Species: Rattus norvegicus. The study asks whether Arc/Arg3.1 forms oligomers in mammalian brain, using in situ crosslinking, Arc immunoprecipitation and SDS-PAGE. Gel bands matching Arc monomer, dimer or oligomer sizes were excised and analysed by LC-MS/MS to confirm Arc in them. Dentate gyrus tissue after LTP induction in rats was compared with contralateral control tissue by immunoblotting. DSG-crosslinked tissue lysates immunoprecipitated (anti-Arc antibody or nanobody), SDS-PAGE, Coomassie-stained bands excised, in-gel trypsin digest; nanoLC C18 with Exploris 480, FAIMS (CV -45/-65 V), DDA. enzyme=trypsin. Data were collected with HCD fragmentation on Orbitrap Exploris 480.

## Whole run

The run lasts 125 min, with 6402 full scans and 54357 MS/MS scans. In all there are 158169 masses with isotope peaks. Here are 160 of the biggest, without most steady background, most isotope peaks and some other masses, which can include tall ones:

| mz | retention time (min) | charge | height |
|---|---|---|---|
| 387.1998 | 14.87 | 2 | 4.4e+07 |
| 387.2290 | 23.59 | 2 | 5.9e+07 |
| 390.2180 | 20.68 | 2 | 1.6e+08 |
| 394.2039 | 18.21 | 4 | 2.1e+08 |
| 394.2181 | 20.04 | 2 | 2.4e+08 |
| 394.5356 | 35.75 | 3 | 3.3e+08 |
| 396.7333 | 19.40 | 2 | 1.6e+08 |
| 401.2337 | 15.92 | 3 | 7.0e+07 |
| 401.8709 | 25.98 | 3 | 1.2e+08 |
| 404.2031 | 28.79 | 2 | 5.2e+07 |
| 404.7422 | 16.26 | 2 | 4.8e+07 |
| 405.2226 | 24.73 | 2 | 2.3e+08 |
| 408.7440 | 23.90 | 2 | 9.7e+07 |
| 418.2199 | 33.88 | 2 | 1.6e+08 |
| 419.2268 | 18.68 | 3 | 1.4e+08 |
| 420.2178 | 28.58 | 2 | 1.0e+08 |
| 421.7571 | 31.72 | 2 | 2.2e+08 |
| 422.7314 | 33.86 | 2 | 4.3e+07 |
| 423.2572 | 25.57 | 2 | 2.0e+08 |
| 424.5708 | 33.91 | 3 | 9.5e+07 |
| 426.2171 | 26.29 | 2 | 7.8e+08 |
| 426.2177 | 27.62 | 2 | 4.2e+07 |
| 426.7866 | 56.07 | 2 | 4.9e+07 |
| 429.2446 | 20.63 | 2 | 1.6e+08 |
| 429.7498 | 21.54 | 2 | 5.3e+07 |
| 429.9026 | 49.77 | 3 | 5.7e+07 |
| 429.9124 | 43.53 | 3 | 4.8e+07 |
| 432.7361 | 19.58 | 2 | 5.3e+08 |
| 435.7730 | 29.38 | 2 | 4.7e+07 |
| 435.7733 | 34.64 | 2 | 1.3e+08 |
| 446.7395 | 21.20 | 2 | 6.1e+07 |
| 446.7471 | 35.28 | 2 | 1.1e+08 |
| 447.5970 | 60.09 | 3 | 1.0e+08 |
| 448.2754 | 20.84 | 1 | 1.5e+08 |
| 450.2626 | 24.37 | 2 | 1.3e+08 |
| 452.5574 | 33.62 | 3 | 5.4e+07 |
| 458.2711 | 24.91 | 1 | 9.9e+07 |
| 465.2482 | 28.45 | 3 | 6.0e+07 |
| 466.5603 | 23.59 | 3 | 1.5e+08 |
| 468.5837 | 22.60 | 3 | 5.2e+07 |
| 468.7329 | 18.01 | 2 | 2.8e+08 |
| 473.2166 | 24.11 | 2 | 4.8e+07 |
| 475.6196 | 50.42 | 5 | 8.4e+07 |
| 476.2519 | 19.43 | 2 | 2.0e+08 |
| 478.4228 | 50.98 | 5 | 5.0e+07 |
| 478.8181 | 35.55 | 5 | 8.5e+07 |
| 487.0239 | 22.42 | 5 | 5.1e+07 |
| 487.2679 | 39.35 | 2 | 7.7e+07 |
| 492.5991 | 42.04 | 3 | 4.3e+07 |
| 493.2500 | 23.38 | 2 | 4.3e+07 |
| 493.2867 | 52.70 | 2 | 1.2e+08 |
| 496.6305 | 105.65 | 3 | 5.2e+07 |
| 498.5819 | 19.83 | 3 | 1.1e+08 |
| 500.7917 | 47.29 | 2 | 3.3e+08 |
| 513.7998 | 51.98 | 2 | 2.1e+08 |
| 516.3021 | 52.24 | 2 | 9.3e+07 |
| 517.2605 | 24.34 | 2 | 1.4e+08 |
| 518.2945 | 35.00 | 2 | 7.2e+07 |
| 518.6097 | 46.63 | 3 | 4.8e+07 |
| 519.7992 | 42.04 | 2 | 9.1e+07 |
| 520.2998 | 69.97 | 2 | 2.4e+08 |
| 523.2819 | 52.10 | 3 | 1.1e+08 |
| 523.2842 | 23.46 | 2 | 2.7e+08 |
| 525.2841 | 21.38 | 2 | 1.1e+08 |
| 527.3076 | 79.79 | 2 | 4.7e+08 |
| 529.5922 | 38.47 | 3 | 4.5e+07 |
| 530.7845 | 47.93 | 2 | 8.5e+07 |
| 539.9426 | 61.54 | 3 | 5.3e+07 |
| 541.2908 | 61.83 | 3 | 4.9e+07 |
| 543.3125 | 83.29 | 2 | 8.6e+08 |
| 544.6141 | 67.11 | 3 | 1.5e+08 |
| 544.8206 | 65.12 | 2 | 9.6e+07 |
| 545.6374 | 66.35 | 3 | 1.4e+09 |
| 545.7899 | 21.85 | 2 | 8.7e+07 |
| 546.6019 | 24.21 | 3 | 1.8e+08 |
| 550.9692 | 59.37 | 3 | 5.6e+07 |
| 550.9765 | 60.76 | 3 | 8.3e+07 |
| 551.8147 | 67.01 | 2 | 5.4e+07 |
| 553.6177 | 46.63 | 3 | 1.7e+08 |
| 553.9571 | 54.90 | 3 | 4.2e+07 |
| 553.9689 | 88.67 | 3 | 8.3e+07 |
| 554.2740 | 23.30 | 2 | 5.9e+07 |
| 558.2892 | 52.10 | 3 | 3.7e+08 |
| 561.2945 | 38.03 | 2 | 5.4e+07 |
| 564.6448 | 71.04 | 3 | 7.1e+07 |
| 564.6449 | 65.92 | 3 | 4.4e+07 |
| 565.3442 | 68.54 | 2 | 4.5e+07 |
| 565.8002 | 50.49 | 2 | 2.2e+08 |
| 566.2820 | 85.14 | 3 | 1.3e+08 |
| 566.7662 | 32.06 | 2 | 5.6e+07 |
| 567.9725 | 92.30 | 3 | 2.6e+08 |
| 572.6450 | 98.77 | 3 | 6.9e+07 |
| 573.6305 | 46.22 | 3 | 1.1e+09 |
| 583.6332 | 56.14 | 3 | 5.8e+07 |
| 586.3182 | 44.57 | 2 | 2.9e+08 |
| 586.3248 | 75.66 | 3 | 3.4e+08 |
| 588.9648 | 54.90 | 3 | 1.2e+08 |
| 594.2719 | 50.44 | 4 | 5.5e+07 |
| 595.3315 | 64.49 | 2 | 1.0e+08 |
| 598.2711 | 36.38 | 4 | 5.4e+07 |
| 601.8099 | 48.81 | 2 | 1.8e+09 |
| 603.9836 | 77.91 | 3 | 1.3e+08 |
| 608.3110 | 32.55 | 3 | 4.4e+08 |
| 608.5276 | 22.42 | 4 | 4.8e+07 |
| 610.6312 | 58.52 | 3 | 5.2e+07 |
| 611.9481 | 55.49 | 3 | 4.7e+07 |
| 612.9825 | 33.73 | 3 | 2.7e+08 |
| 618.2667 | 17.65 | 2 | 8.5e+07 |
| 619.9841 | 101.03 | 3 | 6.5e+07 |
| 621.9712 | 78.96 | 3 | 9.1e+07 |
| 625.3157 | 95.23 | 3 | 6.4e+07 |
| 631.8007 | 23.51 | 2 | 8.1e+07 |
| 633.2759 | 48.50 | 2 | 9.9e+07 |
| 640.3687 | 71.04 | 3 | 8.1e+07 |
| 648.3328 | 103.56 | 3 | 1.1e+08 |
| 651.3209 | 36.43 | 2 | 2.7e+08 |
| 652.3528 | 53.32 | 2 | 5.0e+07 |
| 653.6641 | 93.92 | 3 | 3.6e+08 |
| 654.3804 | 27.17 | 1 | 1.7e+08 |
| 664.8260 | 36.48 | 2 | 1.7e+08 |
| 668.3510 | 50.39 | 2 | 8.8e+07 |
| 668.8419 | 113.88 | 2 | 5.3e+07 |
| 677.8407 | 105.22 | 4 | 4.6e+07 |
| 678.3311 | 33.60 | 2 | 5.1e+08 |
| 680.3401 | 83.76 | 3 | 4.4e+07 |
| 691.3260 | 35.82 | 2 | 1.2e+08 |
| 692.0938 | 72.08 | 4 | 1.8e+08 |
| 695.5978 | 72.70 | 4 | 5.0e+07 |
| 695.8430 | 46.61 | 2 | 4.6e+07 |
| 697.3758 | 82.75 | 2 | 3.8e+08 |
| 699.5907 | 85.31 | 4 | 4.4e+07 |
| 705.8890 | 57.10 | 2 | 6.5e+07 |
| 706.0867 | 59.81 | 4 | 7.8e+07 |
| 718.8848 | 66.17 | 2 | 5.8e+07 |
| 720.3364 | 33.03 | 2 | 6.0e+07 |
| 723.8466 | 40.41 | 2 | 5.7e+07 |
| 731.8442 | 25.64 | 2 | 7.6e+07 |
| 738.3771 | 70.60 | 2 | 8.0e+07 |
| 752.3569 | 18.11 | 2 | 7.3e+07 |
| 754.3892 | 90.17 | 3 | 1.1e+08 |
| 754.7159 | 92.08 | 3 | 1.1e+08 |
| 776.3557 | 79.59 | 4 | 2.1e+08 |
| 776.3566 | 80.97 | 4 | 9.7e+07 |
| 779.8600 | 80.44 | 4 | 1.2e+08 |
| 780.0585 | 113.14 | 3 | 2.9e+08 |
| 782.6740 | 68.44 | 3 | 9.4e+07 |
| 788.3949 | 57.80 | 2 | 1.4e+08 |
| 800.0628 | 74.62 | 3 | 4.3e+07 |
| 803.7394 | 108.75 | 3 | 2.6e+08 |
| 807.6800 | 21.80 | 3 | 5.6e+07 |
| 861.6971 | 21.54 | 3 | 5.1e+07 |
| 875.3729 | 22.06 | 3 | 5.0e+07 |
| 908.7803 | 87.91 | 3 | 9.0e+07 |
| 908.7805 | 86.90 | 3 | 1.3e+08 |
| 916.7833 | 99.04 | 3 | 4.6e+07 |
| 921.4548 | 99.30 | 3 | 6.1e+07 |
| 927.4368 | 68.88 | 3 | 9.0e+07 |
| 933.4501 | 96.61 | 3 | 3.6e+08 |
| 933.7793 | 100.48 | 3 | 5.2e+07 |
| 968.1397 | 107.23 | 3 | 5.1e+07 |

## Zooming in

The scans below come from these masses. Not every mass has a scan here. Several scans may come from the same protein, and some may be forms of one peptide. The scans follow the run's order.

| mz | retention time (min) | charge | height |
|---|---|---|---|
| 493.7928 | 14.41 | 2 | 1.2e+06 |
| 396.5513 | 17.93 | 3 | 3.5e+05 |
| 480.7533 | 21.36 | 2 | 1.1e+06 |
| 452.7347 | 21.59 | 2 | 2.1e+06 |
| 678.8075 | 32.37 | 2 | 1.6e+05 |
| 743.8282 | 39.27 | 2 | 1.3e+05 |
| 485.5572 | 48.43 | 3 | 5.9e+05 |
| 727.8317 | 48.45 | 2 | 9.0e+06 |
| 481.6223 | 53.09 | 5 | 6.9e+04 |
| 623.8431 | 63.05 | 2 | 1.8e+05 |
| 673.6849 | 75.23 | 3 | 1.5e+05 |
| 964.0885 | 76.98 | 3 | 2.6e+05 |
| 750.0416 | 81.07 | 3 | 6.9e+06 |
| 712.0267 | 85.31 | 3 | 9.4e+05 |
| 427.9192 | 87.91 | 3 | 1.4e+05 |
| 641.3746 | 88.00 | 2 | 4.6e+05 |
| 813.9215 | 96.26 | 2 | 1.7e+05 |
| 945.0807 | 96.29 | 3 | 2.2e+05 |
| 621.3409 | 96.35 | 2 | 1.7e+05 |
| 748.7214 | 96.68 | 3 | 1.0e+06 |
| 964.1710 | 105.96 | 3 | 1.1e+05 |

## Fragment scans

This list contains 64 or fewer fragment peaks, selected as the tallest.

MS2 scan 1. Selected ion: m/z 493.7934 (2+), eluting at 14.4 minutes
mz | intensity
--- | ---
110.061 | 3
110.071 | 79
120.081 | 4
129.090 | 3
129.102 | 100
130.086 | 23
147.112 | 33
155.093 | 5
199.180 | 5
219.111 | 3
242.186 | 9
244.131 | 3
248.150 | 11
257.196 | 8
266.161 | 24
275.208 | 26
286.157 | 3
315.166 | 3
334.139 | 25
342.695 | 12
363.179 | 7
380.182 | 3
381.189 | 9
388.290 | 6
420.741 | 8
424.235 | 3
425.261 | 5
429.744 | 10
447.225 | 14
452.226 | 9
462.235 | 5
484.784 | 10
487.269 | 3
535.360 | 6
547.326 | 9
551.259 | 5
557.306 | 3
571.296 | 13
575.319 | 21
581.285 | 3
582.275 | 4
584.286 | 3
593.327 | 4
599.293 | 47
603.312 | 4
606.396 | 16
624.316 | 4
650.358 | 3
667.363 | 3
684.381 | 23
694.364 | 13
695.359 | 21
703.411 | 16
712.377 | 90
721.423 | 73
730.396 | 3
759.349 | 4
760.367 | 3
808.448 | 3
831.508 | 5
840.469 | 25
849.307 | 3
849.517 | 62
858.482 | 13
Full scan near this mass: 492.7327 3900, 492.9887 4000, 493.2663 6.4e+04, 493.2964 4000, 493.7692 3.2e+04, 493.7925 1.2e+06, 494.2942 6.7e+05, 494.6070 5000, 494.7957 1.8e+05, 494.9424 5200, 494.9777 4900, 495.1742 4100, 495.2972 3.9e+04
Possible peptides: {"HKDAFLKK": "99%"}
Source protein: Dihydrolipoyllysine-residue succinyltransferase component of 2-oxoglutarate dehydrogenase complex, mitochondrial (Dlst, Q01205)
Peak identities:
110.071,imm(H)
120.081,imm(F)
129.102,y(1)-H2O
130.086,y(1)-NH3
147.112,y(1)
219.111,int(AF)
242.186,int(LK)
244.131,int(KD)
248.150,b(2)-H2O
257.196,y(2)-H2O
266.161,b(2)
275.208,y(2)
315.166,int(KDA)
334.139,int(DAF)
363.179,b(3)-H2O
381.189,b(3)
388.290,y(3)
420.741,b(7)(2+)
425.261,y(7)(2+)
447.225,int(DAFL)
452.226,b(4)
462.235,int(KDAF)
484.784,parent-H2O(2+)
535.360,y(4)
571.296,a(5)
581.285,b(5)-H2O
599.293,b(5)
606.396,y(5)
684.381,a(6)
694.364,b(6)-H2O
695.359,b(6)-NH3
703.411,y(6)-H2O
712.377,b(6)
721.423,y(6)
831.508,y(7)-H2O
840.469,b(7)
849.517,y(7)

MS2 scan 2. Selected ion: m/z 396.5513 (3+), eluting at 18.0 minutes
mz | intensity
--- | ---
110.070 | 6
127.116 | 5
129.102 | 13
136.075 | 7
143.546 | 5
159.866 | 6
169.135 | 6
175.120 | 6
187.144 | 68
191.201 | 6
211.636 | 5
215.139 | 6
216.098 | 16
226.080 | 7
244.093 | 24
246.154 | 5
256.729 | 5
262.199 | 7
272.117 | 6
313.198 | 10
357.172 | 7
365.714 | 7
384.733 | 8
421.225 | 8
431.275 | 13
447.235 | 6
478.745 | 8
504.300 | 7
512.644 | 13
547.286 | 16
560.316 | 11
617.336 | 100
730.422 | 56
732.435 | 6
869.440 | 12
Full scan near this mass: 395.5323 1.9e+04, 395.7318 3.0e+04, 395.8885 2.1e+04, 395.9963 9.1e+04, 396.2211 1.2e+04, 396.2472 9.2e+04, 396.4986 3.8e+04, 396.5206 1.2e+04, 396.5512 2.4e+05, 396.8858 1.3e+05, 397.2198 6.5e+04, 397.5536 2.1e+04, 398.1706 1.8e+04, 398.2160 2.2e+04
Possible peptides: {"TINELGEK[Carbamidomethyl]AR": "75%"}
Source protein: Dihydrolipoyllysine-residue succinyltransferase component of 2-oxoglutarate dehydrogenase complex, mitochondrial (Dlst, Q01205), if the peptide is right
Peak identities:
175.120,y(1)
187.144,a(2)
215.139,b(2)
216.098,int(NE-CO)
226.080,int(NE-H2O)
244.093,int(NE)
246.154,y(2)
365.714,y(6)(2+)
421.225,y(7)-H2O(2+)
431.275,y(3)
478.745,y(8)-NH3(2+)
560.316,y(4)
617.336,y(5)
730.422,y(6)

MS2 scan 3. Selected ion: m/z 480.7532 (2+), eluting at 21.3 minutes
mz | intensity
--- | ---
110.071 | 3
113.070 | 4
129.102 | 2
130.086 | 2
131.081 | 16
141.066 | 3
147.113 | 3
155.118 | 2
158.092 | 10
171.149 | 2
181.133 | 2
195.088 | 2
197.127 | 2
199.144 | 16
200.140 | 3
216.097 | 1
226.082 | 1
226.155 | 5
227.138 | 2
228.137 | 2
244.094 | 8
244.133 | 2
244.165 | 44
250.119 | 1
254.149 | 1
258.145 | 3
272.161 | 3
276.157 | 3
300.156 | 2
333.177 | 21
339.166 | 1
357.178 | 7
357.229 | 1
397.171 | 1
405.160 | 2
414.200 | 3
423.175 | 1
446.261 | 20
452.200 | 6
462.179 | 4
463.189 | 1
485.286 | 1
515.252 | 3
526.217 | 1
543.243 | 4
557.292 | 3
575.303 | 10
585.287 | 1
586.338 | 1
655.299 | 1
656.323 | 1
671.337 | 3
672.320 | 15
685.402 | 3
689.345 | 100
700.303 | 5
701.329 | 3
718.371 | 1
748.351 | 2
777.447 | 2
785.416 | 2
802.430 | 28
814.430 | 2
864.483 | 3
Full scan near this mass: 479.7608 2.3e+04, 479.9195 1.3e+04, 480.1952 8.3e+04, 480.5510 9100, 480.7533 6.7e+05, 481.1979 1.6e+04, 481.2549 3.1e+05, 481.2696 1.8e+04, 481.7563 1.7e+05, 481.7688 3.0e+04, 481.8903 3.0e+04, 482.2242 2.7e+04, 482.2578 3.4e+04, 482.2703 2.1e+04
Possible peptides: {"[Carbamidomethyl]-TINELGEK": "85%"}
Source protein: Dihydrolipoyllysine-residue succinyltransferase component of 2-oxoglutarate dehydrogenase complex, mitochondrial (Dlst, Q01205)
Peak identities:
129.102,y(1)-H2O
130.086,y(1)-NH3
131.081,a(1)
147.113,y(1)
216.097,int(NE-CO)
226.082,int(NE-H2O)
244.094,int(NE)
244.165,a(2)
254.149,b(2)-H2O
258.145,y(2)-H2O
272.161,b(2)
276.157,y(2)
300.156,int(ELG)
333.177,y(3)
339.166,int(INE-H2O)
357.178,int(INE)
414.200,int(NELG)
446.261,y(4)
557.292,y(5)-H2O
575.303,y(5)
671.337,y(6)-H2O
672.320,y(6)-NH3
689.345,y(6)
802.430,y(7)

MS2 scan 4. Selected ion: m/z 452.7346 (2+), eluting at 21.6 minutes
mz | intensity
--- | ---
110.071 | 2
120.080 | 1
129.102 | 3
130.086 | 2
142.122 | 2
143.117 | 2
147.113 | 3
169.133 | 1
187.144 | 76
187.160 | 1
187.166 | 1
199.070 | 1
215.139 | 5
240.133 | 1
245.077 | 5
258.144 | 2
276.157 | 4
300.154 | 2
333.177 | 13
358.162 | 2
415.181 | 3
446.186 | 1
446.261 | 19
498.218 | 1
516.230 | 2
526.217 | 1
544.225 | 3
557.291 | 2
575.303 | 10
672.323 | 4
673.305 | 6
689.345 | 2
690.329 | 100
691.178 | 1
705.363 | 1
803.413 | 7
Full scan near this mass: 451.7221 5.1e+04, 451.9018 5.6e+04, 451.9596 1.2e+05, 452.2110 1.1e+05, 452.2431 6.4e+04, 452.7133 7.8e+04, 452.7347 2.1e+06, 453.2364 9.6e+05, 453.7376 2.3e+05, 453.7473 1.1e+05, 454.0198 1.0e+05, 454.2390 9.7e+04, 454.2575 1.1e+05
Against scan 3, the neutral mass is about 56.04 Da lighter. Recurring here: that scan's y(1), y(2), y(3), y(4) and y(5).
Possible peptides: {"TIN[Deamidated]ELGEK": "99%"}
Source protein: Dihydrolipoyllysine-residue succinyltransferase component of 2-oxoglutarate dehydrogenase complex, mitochondrial (Dlst, Q01205)
Peak identities:
129.102,y(1)-H2O
130.086,y(1)-NH3
147.113,y(1)
187.144,a(2)
215.139,b(2)
245.077,int(N[Deamidated]E)
258.144,y(2)-H2O
276.157,y(2)
300.154,int(ELG)
333.177,y(3)
358.162,int(IN[Deamidated]E)
415.181,int(N[Deamidated]ELG)
446.261,y(4)
557.291,y(5)-H2O
575.303,y(5)
672.323,y(6)-H2O
673.305,y(6)-NH3
690.329,y(6)
803.413,y(7)

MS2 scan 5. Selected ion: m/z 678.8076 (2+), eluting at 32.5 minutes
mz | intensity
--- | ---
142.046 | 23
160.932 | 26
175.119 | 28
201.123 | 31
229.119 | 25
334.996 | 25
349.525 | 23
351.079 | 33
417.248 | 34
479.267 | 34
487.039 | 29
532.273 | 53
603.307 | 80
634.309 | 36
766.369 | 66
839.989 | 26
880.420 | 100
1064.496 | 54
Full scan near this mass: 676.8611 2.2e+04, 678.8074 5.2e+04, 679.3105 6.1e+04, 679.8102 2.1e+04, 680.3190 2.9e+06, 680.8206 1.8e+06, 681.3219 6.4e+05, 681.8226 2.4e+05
Possible peptides: {"VETM[Oxidation]NYADIER": "99%"}
Source protein: Dihydrolipoyllysine-residue succinyltransferase component of 2-oxoglutarate dehydrogenase complex, mitochondrial (Dlst, Q01205)
Peak identities:
175.119,y(1)
201.123,a(2)
229.119,b(2)
417.248,y(3)
532.273,y(4)
603.307,y(5)
766.369,y(6)
880.420,y(7)
1064.496,y(9)-CH4SO

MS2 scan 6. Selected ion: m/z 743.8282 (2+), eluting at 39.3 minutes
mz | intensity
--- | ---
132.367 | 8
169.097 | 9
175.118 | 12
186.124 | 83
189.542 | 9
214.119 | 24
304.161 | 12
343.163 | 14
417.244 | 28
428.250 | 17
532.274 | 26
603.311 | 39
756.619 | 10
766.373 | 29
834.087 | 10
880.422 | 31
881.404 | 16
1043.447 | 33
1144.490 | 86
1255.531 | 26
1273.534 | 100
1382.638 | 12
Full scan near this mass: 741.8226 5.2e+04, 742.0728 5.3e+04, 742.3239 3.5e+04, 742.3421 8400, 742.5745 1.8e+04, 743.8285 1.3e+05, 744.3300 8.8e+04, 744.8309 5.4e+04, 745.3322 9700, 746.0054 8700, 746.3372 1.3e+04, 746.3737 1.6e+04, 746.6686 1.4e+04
Against scan 5, the neutral mass is about 130.04 Da heavier. Shared peaks include scan 5's y(1), y(3), y(4), y(5), y(6) and y(7).
Possible peptides: {"NVETM[Dioxidation]NYADIER": "90%"}
Source protein: Dihydrolipoyllysine-residue succinyltransferase component of 2-oxoglutarate dehydrogenase complex, mitochondrial (Dlst, Q01205)
Peak identities:
175.118,y(1)
186.124,a(2)
214.119,b(2)
304.161,y(2)
343.163,b(3)
417.244,y(3)
532.274,y(4)
603.311,y(5)
766.373,y(6)
880.422,y(7)
1043.447,y(8)
1144.490,y(9)
1255.531,y(10)-H2O
1273.534,y(10)

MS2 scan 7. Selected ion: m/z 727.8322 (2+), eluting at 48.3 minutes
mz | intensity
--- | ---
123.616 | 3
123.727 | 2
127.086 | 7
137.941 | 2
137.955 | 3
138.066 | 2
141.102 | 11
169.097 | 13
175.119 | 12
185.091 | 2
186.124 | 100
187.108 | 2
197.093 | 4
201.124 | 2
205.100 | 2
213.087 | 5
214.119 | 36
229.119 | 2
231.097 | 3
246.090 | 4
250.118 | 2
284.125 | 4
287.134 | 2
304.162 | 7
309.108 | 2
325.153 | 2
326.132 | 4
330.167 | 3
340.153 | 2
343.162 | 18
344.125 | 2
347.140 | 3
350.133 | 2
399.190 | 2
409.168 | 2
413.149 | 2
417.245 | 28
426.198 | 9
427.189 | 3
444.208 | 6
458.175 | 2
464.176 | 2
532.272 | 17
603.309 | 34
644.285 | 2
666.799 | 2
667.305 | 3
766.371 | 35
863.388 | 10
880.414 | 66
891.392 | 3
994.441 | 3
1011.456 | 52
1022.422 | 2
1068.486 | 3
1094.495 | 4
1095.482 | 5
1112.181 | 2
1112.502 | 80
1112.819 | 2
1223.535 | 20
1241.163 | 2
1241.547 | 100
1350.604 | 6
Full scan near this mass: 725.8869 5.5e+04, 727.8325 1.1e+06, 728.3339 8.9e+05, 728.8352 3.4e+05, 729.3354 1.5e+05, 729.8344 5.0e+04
Against scan 6, this peptide measures about 31.99 Da lighter. The peaks in common include that scan's b(3), y(1), y(2), y(3), y(4), y(5), y(6) and y(7). Shifted by that mass: scan 6's y(8) to 1011.456, y(9) to 1112.502, y(10) to 1241.547.
Possible peptides: {"NVETMNYADIER": "99%"}
Source protein: Dihydrolipoyllysine-residue succinyltransferase component of 2-oxoglutarate dehydrogenase complex, mitochondrial (Dlst, Q01205)
Peak identities:
175.119,y(1)
186.124,a(2)
197.093,b(2)-NH3
201.124,int(VE-CO)
213.087,int(ET-H2O)
214.119,b(2)
229.119,int(VE)
231.097,int(ET)
246.090,int(MN)
287.134,y(2)-NH3
304.162,y(2)
325.153,b(3)-H2O
326.132,b(3)-NH3
330.167,int(VET)
343.162,b(3)
347.140,int(TMN)
350.133,int(YAD)
417.245,y(3)
426.198,b(4)-H2O
444.208,b(4)
464.176,int(NYAD)
532.272,y(4)
603.309,y(5)
766.371,y(6)
863.388,y(7)-NH3
880.414,y(7)
1011.456,y(8)
1094.495,y(9)-H2O
1095.482,y(9)-NH3
1112.502,y(9)
1223.535,y(10)-H2O
1241.547,y(10)

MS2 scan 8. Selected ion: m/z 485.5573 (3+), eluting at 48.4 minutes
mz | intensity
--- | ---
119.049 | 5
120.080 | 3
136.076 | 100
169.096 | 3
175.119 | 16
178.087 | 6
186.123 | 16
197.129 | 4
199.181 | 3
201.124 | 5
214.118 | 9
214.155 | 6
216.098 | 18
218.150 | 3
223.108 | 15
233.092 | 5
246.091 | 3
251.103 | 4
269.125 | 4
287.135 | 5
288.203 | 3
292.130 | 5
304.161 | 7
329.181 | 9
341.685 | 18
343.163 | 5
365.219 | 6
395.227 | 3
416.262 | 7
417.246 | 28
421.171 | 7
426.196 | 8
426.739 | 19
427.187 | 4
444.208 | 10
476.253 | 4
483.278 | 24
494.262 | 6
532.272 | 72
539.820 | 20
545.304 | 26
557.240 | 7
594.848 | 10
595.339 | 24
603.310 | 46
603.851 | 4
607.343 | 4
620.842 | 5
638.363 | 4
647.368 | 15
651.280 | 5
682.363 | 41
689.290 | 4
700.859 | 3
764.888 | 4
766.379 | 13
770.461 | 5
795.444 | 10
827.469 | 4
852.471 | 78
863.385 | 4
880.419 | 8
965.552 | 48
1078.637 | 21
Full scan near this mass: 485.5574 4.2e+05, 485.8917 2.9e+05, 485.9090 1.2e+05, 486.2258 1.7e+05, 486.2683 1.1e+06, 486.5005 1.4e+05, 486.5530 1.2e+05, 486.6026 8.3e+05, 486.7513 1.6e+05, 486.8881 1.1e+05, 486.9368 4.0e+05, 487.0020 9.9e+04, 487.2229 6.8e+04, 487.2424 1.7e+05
The same neutral mass as scan 7, at another charge and at about the same time. The peaks in common include that scan's b(4), y(1), y(2), y(3), y(4), y(5), y(6) and y(7).
Possible peptides: {"NVETMNYADIER": "99%"}
Source protein: Dihydrolipoyllysine-residue succinyltransferase component of 2-oxoglutarate dehydrogenase complex, mitochondrial (Dlst, Q01205)
Peak identities:
136.076,imm(Y)
175.119,y(1)
186.123,a(2)
214.118,b(2)
246.091,int(MN)
287.135,y(2)-NH3
304.161,y(2)
343.163,b(3)
417.246,y(3)
426.196,b(4)-H2O
427.187,b(4)-NH3
444.208,b(4)
532.272,y(4)
557.240,b(5)-H2O
603.310,y(5)
689.290,b(6)
766.379,y(6)
863.385,y(7)-NH3
880.419,y(7)
Another precursor seems to contribute: YSQLLGLHEQLR [z=3] - b(2) 251.103, y(2) 288.203, y(3) 416.262, y(4) 545.304, y(5) 682.363, y(6) 795.444, y(7) 852.471, y(8) 965.552, y(9) 1078.637

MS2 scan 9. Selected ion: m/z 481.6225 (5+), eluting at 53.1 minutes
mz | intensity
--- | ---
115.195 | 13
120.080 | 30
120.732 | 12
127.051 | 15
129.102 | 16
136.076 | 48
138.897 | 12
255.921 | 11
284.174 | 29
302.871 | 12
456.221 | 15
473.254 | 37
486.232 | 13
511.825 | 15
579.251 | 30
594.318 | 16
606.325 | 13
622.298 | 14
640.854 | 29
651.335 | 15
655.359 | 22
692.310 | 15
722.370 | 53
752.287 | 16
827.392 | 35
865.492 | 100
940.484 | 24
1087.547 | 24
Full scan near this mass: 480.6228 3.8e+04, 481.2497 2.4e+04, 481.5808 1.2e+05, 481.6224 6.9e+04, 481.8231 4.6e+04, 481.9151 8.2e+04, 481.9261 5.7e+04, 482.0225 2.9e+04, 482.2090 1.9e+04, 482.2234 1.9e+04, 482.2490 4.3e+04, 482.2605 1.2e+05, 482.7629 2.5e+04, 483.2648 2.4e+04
Possible peptides: no peptide assigned

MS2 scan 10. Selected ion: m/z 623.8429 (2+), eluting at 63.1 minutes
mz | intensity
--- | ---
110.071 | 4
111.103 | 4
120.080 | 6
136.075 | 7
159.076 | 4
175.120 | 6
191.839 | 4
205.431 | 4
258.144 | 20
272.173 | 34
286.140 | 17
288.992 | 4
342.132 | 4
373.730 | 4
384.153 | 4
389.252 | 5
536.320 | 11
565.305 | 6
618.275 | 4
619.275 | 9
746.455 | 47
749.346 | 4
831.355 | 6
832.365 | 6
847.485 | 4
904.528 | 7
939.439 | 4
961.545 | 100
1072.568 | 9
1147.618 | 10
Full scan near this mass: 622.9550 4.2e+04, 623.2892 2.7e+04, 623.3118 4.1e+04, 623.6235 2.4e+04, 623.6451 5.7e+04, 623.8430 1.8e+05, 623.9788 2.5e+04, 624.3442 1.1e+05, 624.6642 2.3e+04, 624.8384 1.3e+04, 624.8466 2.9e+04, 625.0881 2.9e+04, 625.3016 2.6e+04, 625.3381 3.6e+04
Possible peptides: {"VE[Carbamidomethyl]GGTPLFTLR": "60%", "[Carbamidomethyl]-VEGGTPLFTLR": "10%"}
Same sequence; the site is what is uncertain.
Source protein: Dihydrolipoyllysine-residue succinyltransferase component of 2-oxoglutarate dehydrogenase complex, mitochondrial (Dlst, Q01205), if the peptide is right
Peak identities (best match):
120.080,imm(F)
159.076,int(GT)
175.120,y(1)
258.144,a(2)
286.140,b(2)
373.730,y(6)(2+)
389.252,y(3)
536.320,y(4)
565.305,y(10)-H2O(2+)
746.455,y(6)
904.528,y(8)
961.545,y(9)
1072.568,b(10)
1147.618,y(10)

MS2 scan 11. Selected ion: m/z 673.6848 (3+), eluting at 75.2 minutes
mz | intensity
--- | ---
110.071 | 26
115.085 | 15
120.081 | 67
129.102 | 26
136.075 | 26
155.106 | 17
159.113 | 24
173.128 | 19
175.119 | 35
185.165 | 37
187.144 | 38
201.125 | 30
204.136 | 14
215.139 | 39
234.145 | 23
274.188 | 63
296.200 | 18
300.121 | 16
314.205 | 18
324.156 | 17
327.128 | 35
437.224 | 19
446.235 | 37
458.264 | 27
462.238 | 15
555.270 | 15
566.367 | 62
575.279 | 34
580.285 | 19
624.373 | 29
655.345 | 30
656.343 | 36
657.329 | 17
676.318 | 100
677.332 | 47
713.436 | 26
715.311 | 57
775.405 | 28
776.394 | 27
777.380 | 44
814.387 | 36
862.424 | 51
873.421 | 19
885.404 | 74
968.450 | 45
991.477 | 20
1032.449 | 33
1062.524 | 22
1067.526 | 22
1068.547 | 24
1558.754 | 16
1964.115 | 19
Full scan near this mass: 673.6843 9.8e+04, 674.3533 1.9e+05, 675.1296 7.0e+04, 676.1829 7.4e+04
Possible peptides: {"VITVQTPAFAESVTEGDVR": "99%"}
Source protein: Dihydrolipoyllysine-residue succinyltransferase component of 2-oxoglutarate dehydrogenase complex, mitochondrial (Dlst, Q01205)
Peak identities:
120.081,imm(F)
175.119,y(1)
185.165,a(2)
274.188,y(2)
296.200,b(3)-H2O
314.205,b(3)
446.235,y(4)
575.279,y(5)
624.373,b(6)-H2O
676.318,y(6)
775.405,y(7)
862.424,y(8)
991.477,y(9)
1062.524,y(10)

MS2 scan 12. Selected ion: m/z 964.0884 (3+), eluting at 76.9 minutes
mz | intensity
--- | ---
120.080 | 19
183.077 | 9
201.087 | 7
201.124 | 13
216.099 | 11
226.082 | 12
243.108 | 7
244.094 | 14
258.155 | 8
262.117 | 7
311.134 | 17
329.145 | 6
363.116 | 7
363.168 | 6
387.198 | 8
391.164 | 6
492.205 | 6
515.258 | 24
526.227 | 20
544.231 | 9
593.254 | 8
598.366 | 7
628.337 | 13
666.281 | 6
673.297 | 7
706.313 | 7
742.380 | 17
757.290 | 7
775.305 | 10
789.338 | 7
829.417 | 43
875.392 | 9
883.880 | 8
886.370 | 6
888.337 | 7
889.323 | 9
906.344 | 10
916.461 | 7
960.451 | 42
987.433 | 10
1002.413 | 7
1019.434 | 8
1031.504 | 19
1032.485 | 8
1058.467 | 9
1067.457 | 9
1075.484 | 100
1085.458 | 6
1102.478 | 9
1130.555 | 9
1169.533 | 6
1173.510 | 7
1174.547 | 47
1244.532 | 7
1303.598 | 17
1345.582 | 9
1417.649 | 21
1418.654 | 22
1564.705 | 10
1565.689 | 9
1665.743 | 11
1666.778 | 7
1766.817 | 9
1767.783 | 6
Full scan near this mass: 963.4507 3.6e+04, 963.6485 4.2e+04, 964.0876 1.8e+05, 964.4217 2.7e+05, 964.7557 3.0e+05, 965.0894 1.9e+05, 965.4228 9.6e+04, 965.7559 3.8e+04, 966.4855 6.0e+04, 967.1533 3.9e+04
Possible peptides: {"EAQNTC[Carbamidomethyl]AMLTTFNEVDM[Carbamidomethyl]SNIQEMR": "20%", "EAQNTC[Carbamidomethyl]AMLTTFNEVD[Carbamidomethyl]MSNIQEMR": "10%"}
Same sequence; the site is what is uncertain.
Source protein: Dihydrolipoyllysine-residue succinyltransferase component of 2-oxoglutarate dehydrogenase complex, mitochondrial (Dlst, Q01205), if the peptide is right
Peak identities (best match):
120.080,imm(F)
183.077,b(2)-H2O
201.087,b(2)
311.134,b(3)-H2O
329.145,b(3)
363.116,int(C[Carbamidomethyl]AM)
363.168,int(TFN)
492.205,int(TFNE)
526.227,b(5)-H2O
544.231,b(5)
757.290,b(7)-H2O
775.305,b(7)
888.337,b(8)-H2O
889.323,b(8)-NH3
906.344,b(8)
1002.413,b(9)-NH3
1019.434,b(9)
1058.467,y(17)(2+)
1102.478,b(10)-H2O
1345.582,y(22)(2+)

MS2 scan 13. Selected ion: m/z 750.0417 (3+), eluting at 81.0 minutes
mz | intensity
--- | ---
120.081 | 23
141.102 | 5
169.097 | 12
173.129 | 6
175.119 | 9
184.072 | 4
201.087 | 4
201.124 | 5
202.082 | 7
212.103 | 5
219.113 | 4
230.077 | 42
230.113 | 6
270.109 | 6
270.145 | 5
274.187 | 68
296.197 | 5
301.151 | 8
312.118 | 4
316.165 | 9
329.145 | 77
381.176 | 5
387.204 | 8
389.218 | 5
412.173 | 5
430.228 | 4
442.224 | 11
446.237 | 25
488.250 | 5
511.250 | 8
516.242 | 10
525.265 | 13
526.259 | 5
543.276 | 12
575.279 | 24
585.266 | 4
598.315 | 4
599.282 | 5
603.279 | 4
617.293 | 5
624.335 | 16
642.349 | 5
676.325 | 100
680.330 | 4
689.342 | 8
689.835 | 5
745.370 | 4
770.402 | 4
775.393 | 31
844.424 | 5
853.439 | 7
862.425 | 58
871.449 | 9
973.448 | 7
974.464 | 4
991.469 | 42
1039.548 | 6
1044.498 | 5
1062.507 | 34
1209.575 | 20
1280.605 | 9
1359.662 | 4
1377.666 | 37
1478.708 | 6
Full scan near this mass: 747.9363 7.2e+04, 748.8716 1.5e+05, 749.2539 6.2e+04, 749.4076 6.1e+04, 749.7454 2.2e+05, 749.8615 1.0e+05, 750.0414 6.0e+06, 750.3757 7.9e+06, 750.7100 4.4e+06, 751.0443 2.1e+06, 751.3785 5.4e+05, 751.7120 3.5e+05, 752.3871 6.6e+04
Against scan 11, this peptide measures about 229.07 Da heavier. Recurring here: that scan's y(2), y(4), y(5), y(6), y(7), y(8), y(9) and y(10). Moved by the same mass: that scan's b(3) to 543.276 (b(5) here).
Possible peptides: {"NDVITVQTPAFAESVTEGDVR": "99%"}
Source protein: Dihydrolipoyllysine-residue succinyltransferase component of 2-oxoglutarate dehydrogenase complex, mitochondrial (Dlst, Q01205)
Peak identities:
120.081,imm(F)
141.102,int(PA-CO)
169.097,int(PA)
173.129,int(TV-CO)
175.119,y(1)
201.087,int(AE)
201.124,int(TV)
202.082,a(2)
212.103,int(QT-H2O)
219.113,int(AF)
230.077,b(2)
230.113,int(QT)
270.145,int(TPA)
274.187,y(2)
301.151,a(3)
312.118,b(3)-NH3
316.165,int(PAF)
329.145,b(3)
387.204,int(PAFA)
389.218,y(3)
430.228,int(TVQT)
442.224,b(4)
446.237,y(4)
516.242,int(PAFAE)
525.265,b(5)-H2O
543.276,b(5)
575.279,y(5)
603.279,int(PAFAES)
624.335,b(6)-H2O
642.349,b(6)
676.325,y(6)
680.330,y(13)-H2O(2+)
689.342,y(13)(2+)
770.402,b(7)
775.393,y(7)
844.424,y(8)-H2O
862.425,y(8)
871.449,b(8)
973.448,y(9)-H2O
991.469,y(9)
1039.548,b(10)
1044.498,y(10)-H2O
1062.507,y(10)
1209.575,y(11)
1280.605,y(12)
1359.662,y(13)-H2O
1377.666,y(13)
1478.708,y(14)

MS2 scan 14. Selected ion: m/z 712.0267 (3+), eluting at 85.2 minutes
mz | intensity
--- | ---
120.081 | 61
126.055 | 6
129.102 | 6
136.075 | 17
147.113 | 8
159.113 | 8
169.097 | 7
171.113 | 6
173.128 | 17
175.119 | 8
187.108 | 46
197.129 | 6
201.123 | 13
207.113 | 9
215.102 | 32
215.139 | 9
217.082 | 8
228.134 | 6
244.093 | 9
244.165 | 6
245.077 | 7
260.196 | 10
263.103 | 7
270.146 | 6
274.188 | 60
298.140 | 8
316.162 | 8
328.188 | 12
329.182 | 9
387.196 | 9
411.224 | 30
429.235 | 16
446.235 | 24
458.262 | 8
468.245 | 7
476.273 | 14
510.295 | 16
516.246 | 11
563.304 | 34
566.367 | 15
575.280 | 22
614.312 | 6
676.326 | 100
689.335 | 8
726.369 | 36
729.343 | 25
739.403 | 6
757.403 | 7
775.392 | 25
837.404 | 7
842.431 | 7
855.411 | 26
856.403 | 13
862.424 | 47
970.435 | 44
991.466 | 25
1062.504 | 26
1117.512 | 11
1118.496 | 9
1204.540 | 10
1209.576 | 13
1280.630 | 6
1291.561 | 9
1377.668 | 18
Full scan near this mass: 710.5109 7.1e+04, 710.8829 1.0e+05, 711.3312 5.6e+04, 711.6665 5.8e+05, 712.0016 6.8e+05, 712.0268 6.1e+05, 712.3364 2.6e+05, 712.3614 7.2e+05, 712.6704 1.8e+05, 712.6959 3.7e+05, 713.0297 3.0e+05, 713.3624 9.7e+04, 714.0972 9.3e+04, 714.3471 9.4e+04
Compared with scan 13, the neutral mass is about 114.05 Da lighter. The peaks in common include that scan's y(6), y(7), y(8), y(9), y(10), y(11), y(13) and y(13)(2+). Shifted by that mass: that scan's b(3) to 215.102 (b(2) here), b(4) to 328.188 (b(3) here), b(5) to 429.235 (b(4) here), b(8) to 757.403 (b(7) here).
Possible peptides: {"DVITVQTPAFAESVTEGDVR": "99%"}
Source protein: Dihydrolipoyllysine-residue succinyltransferase component of 2-oxoglutarate dehydrogenase complex, mitochondrial (Dlst, Q01205)
Peak identities:
120.081,imm(F)
169.097,int(PA)
173.128,int(TV-CO)
175.119,y(1)
187.108,a(2)
197.129,int(IT-H2O)
201.123,int(TV)
215.102,b(2)
215.139,int(IT)
217.082,int(ES)
228.134,int(VQ)
270.146,int(TPA)
274.188,y(2)
328.188,b(3)
329.182,int(TVQ)
411.224,b(4)-H2O
429.235,b(4)
446.235,y(4)
510.295,b(5)-H2O
516.246,int(PAFAE)
575.280,y(5)
676.326,y(6)
689.335,y(13)(2+)
739.403,b(7)-H2O
757.403,b(7)
775.392,y(7)
862.424,y(8)
991.466,y(9)
1062.504,y(10)
1209.576,y(11)
1377.668,y(13)

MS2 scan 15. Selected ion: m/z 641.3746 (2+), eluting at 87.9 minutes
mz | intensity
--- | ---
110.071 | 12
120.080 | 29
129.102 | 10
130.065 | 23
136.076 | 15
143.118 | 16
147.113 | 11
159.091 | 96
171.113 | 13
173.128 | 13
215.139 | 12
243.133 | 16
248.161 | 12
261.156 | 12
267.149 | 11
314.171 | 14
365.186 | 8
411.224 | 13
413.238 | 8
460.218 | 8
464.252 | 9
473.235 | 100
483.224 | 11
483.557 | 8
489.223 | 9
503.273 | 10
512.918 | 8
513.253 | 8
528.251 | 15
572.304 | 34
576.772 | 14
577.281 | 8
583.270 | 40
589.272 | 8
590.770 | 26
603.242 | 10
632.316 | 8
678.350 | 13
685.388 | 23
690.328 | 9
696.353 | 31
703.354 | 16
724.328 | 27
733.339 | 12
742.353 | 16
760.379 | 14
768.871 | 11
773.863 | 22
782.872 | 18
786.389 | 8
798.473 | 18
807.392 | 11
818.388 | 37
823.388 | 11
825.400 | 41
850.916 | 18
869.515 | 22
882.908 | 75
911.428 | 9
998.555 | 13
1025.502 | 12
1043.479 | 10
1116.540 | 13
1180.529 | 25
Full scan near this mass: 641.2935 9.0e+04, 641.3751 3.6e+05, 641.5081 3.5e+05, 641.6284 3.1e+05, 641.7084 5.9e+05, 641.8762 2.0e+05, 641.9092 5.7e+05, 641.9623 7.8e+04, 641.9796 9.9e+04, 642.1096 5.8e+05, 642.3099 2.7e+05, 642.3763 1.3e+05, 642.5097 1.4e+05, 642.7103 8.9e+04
Possible peptides: {"GIIEALLVPDGGK": "99%"}
Source protein: Dihydrolipoyllysine-residue succinyltransferase component of 2-oxoglutarate dehydrogenase complex, mitochondrial (Dlst, Q01205)
Peak identities:
129.102,y(1)-H2O
143.118,a(2)
147.113,y(1)
171.113,b(2)
261.156,y(3)
314.171,int(IEA)
413.238,b(4)
473.235,y(5)
572.304,y(6)
685.388,y(7)
798.473,y(8)
869.515,y(9)
998.555,y(10)

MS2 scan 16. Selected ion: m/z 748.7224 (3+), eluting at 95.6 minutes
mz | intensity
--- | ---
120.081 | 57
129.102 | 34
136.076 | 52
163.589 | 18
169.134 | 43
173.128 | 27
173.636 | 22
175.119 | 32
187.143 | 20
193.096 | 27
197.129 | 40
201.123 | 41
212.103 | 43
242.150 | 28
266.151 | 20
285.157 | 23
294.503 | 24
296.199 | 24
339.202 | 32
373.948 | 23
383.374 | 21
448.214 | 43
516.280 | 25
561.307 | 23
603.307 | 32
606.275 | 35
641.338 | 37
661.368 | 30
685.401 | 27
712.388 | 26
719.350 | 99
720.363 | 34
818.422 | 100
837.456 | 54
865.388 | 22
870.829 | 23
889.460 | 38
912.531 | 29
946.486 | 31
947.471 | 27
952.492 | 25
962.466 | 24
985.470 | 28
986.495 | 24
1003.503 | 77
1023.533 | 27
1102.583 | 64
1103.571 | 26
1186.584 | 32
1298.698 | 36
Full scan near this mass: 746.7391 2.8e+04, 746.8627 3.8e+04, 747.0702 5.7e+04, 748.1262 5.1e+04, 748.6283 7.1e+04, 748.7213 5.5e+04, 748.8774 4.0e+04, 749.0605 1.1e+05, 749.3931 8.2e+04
Possible peptides: {"ASAFALQEQPVVNAVIDD[Carbamidomethyl]ATK": "20%", "ASAFALQEQPVVNAVID[Carbamidomethyl]DATK": "20%"}
Same sequence; the site is what is uncertain.
Source protein: Dihydrolipoyllysine-residue succinyltransferase component of 2-oxoglutarate dehydrogenase complex, mitochondrial (Dlst, Q01205), if the peptide is right
Peak identities (best match):
120.081,imm(F)
129.102,y(1)-H2O
212.103,b(3)-H2O
285.157,int(VNA)
296.199,int(PVV)
448.214,b(5)
561.307,b(6)
606.275,y(5)
641.338,y(12)-NH3(2+)
719.350,y(6)
818.422,y(7)
889.460,y(8)
986.495,y(9)-NH3
1003.503,y(9)
1102.583,y(10)
1298.698,y(12)

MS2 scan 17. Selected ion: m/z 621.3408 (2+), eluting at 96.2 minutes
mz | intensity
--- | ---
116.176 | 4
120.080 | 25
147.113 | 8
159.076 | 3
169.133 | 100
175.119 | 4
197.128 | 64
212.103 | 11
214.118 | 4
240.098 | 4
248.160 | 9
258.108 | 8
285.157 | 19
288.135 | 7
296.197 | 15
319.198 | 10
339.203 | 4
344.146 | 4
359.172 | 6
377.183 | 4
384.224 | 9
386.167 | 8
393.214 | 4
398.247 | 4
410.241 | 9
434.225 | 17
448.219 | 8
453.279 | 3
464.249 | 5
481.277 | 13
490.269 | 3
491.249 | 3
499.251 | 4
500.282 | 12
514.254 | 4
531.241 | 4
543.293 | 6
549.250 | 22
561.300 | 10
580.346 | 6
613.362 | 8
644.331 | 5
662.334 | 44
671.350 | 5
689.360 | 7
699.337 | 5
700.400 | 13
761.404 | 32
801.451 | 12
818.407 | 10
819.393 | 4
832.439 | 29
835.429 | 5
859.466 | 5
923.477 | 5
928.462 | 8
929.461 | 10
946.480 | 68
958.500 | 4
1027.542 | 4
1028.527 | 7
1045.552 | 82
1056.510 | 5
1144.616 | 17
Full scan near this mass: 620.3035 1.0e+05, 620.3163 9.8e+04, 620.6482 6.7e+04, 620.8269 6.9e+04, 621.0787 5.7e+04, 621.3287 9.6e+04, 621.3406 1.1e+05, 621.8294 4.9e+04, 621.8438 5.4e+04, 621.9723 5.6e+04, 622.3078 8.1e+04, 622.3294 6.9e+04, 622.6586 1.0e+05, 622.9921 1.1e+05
Possible peptides: {"PVVNAVIDDATK": "99%"}
Source protein: Dihydrolipoyllysine-residue succinyltransferase component of 2-oxoglutarate dehydrogenase complex, mitochondrial (Dlst, Q01205)
Peak identities:
147.113,y(1)
169.133,a(2)
197.128,b(2)
214.118,int(VN)
248.160,y(2)
285.157,int(VNA)
296.197,b(3)
319.198,y(3)
344.146,int(IDD)
384.224,int(VVNA)
393.214,b(4)-NH3
410.241,b(4)
434.225,y(4)
453.279,a(5)
464.249,b(5)-NH3
481.277,b(5)
531.241,y(5)-H2O
549.250,y(5)
580.346,b(6)
644.331,y(6)-H2O
662.334,y(6)
761.404,y(7)
832.439,y(8)
923.477,b(9)
929.461,y(9)-NH3
946.480,y(9)
1027.542,y(10)-H2O
1028.527,y(10)-NH3
1045.552,y(10)
1144.616,y(11)

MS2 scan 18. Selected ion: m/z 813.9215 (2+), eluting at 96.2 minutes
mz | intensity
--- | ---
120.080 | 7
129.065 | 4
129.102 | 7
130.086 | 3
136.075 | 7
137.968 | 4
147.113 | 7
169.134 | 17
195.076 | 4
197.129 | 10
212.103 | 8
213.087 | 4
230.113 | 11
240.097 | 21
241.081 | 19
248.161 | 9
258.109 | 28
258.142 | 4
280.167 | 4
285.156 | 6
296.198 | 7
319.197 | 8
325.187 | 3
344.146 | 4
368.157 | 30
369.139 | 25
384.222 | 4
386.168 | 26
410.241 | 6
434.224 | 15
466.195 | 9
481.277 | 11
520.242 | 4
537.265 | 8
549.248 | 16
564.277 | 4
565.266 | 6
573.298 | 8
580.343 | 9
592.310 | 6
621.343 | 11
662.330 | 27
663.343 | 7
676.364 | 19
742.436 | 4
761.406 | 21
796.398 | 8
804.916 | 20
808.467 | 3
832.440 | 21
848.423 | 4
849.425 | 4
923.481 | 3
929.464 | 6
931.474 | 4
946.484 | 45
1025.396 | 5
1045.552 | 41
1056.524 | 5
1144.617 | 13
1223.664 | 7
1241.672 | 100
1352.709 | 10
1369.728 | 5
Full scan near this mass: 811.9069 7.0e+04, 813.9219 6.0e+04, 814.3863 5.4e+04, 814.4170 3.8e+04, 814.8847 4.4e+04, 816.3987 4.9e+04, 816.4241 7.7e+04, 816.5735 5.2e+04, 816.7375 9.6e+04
Compared with scan 17, this peptide measures about 385.16 Da heavier. Shared peaks include that scan's y(4), y(5), y(6), y(7), y(8), y(9), y(10) and y(11).
Possible peptides: {"QEQPVVNAVIDDATK": "99%"}
Source protein: Dihydrolipoyllysine-residue succinyltransferase component of 2-oxoglutarate dehydrogenase complex, mitochondrial (Dlst, Q01205)
Peak identities:
129.102,y(1)-H2O
130.086,y(1)-NH3
147.113,y(1)
169.134,int(PV-CO)
197.129,int(PV)
230.113,a(2)
240.097,b(2)-H2O
241.081,b(2)-NH3
248.161,y(2)
258.109,b(2)
285.156,int(VNA)
296.198,int(PVV)
319.197,y(3)
325.187,int(QPV)
344.146,int(IDD)
368.157,b(3)-H2O
369.139,b(3)-NH3
384.222,int(VVNA)
386.168,b(3)
410.241,int(PVVN)
434.224,y(4)
466.195,b(4)-NH3
481.277,int(PVVNA)
549.248,y(5)
564.277,b(5)-H2O
565.266,b(5)-NH3
580.343,int(PVVNAV)
621.343,y(12)(2+)
662.330,y(6)
663.343,b(6)-H2O
676.364,y(13)-H2O(2+)
761.406,y(7)
804.916,parent-H2O(2+)
832.440,y(8)
848.423,b(8)-H2O
849.425,b(8)-H2O M+1
929.464,y(9)-NH3
946.484,y(9)
1045.552,y(10)
1144.617,y(11)
1223.664,y(12)-H2O
1241.672,y(12)
1352.709,y(13)-NH3
1369.728,y(13)

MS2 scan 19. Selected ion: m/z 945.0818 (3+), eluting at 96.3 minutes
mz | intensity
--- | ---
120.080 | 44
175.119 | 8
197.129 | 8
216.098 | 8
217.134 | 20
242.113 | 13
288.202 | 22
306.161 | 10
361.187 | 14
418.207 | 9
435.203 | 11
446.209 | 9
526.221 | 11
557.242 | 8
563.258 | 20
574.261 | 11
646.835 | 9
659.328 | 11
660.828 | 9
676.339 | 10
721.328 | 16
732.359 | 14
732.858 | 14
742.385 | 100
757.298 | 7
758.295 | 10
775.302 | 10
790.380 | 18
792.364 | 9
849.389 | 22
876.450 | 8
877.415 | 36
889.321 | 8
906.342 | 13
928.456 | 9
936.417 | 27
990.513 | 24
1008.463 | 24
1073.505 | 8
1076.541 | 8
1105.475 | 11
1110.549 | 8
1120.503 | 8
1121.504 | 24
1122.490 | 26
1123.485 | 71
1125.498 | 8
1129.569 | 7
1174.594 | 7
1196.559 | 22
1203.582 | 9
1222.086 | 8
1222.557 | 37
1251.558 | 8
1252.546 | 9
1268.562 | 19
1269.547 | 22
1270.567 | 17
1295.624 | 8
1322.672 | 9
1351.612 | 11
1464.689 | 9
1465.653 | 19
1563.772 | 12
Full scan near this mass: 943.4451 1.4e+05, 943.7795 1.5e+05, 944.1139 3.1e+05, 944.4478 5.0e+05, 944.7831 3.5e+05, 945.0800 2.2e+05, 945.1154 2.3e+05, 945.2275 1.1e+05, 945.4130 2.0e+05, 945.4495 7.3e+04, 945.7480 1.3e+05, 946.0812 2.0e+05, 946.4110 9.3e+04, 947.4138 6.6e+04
Possible peptides: {"EAQNTC[Carbamidomethyl]AMLTTFNEVDMSNIQEMR": "99%"}
Source protein: Dihydrolipoyllysine-residue succinyltransferase component of 2-oxoglutarate dehydrogenase complex, mitochondrial (Dlst, Q01205)
Peak identities:
120.080,imm(F)
175.119,y(1)
306.161,y(2)
435.203,y(3)
446.209,int(MSNI)
526.221,b(5)-H2O
563.258,y(4)
659.328,y(5)-NH3
676.339,y(5)
757.298,b(7)-H2O
775.302,b(7)
790.380,y(6)
877.415,y(7)
889.321,b(8)-NH3
906.342,b(8)
1008.463,y(8)
1105.475,y(9)-H2O
1123.485,y(9)
1222.557,y(10)
1351.612,y(11)
1465.653,y(12)

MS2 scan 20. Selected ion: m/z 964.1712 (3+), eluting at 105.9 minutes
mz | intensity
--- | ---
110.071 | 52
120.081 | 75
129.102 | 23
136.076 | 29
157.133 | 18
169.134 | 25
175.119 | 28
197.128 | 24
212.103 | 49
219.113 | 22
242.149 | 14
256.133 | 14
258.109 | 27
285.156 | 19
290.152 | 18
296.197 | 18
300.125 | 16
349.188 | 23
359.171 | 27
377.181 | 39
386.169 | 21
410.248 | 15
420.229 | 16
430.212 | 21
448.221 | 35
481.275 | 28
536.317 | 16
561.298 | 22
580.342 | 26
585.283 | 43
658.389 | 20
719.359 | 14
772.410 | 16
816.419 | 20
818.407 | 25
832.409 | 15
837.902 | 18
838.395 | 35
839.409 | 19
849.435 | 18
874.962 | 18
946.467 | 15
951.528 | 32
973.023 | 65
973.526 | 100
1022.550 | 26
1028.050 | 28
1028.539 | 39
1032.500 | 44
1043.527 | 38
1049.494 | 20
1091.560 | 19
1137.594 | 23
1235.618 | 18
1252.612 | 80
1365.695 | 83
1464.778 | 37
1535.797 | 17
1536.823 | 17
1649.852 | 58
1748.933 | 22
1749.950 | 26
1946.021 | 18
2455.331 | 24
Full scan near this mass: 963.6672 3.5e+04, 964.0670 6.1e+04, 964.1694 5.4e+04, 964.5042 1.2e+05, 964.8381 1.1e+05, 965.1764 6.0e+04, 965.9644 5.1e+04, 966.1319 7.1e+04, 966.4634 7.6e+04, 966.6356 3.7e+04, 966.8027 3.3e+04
Possible peptides: {"ASAFALQEQPVVNAVIDDATK[Carbamidomethyl]EVVYR": "55%", "ASAFALQEQPVVNAVIDDATKE[Carbamidomethyl]VVYR": "20%"}
Same sequence; the site is what is uncertain.
Source protein: Dihydrolipoyllysine-residue succinyltransferase component of 2-oxoglutarate dehydrogenase complex, mitochondrial (Dlst, Q01205), if the peptide is right
Peak identities (best match):
120.081,imm(F)
136.076,imm(Y)
169.134,int(PV-CO)
175.119,y(1)
197.128,int(PV)
212.103,b(3)-H2O
219.113,int(AF)
242.149,int(LQ)
258.109,int(QE)
285.156,int(VNA)
290.152,int(AFA)
296.197,int(PVV)
349.188,a(4)
359.171,b(4)-H2O
377.181,b(4)
386.169,int(QEQ)
420.229,y(3)-NH3
430.212,b(5)-H2O
448.221,b(5)
481.275,int(PVVNA)
536.317,y(4)
561.298,b(6)
580.342,int(PVVNAV)
816.419,y(14)-H2O(2+)
818.407,b(8)
874.962,y(15)(2+)
946.467,b(9)
951.528,y(7)
973.023,y(17)(2+)
973.526,y(17)(2+) M+1
1022.550,y(8)
1028.050,y(18)-H2O(2+)
1028.539,y(18)-NH3(2+)
1043.527,b(10)
1137.594,y(9)
1252.612,y(10)
1365.695,y(11)
1464.778,y(12)
1535.797,y(13)
1649.852,y(14)
1748.933,y(15)
1749.950,y(15) M+1

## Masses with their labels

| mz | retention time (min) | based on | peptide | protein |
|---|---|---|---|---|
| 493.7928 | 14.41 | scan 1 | HKDAFLKK | Dlst |
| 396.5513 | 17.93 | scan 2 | TINELGEK[Carbamidomethyl]AR (uncertain) | Dlst, if the peptide is right |
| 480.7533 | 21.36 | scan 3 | [Carbamidomethyl]-TINELGEK | Dlst |
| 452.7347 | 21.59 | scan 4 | TIN[Deamidated]ELGEK | Dlst |
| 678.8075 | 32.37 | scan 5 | VETM[Oxidation]NYADIER | Dlst |
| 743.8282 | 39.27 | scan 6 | NVETM[Dioxidation]NYADIER | Dlst |
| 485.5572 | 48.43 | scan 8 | NVETMNYADIER | Dlst |
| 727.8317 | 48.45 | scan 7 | NVETMNYADIER | Dlst |
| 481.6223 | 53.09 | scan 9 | unknown | - |
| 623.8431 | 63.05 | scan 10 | VE[Carbamidomethyl]GGTPLFTLR (uncertain) | Dlst, if the peptide is right |
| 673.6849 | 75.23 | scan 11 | VITVQTPAFAESVTEGDVR | Dlst |
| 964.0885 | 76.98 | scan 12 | EAQNTC[Carbamidomethyl]AMLTTFNEVDM[Carbamidomethyl]SNIQEMR (only a guess) | Dlst, if the peptide is right |
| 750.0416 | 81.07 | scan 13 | NDVITVQTPAFAESVTEGDVR | Dlst |
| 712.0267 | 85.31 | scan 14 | DVITVQTPAFAESVTEGDVR | Dlst |
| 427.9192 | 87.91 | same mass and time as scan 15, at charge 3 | GIIEALLVPDGGK | Dlst |
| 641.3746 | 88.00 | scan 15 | GIIEALLVPDGGK | Dlst |
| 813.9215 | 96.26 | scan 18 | QEQPVVNAVIDDATK | Dlst |
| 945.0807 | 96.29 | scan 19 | EAQNTC[Carbamidomethyl]AMLTTFNEVDMSNIQEMR | Dlst |
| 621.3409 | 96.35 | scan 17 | PVVNAVIDDATK | Dlst |
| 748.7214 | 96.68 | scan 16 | ASAFALQEQPVVNAVIDD[Carbamidomethyl]ATK (only a guess) | Dlst, if the peptide is right |
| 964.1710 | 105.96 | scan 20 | ASAFALQEQPVVNAVIDDATK[Carbamidomethyl]EVVYR (uncertain) | Dlst, if the peptide is right |

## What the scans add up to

- Scans 1, 3, 4, 5, 6, 7, 8, 11, 13, 14, 15, 17, 18 and 19: 11 peptides of Dihydrolipoyllysine-residue succinyltransferase component of 2-oxoglutarate dehydrogenase complex, mitochondrial (Dlst, Q01205). These scans cover residues 69-89, 122-134, 241-264, 267-274, 294-308 and 335-354 of its 454 residues. Scans 2, 10, 12, 16 and 20 may belong here too.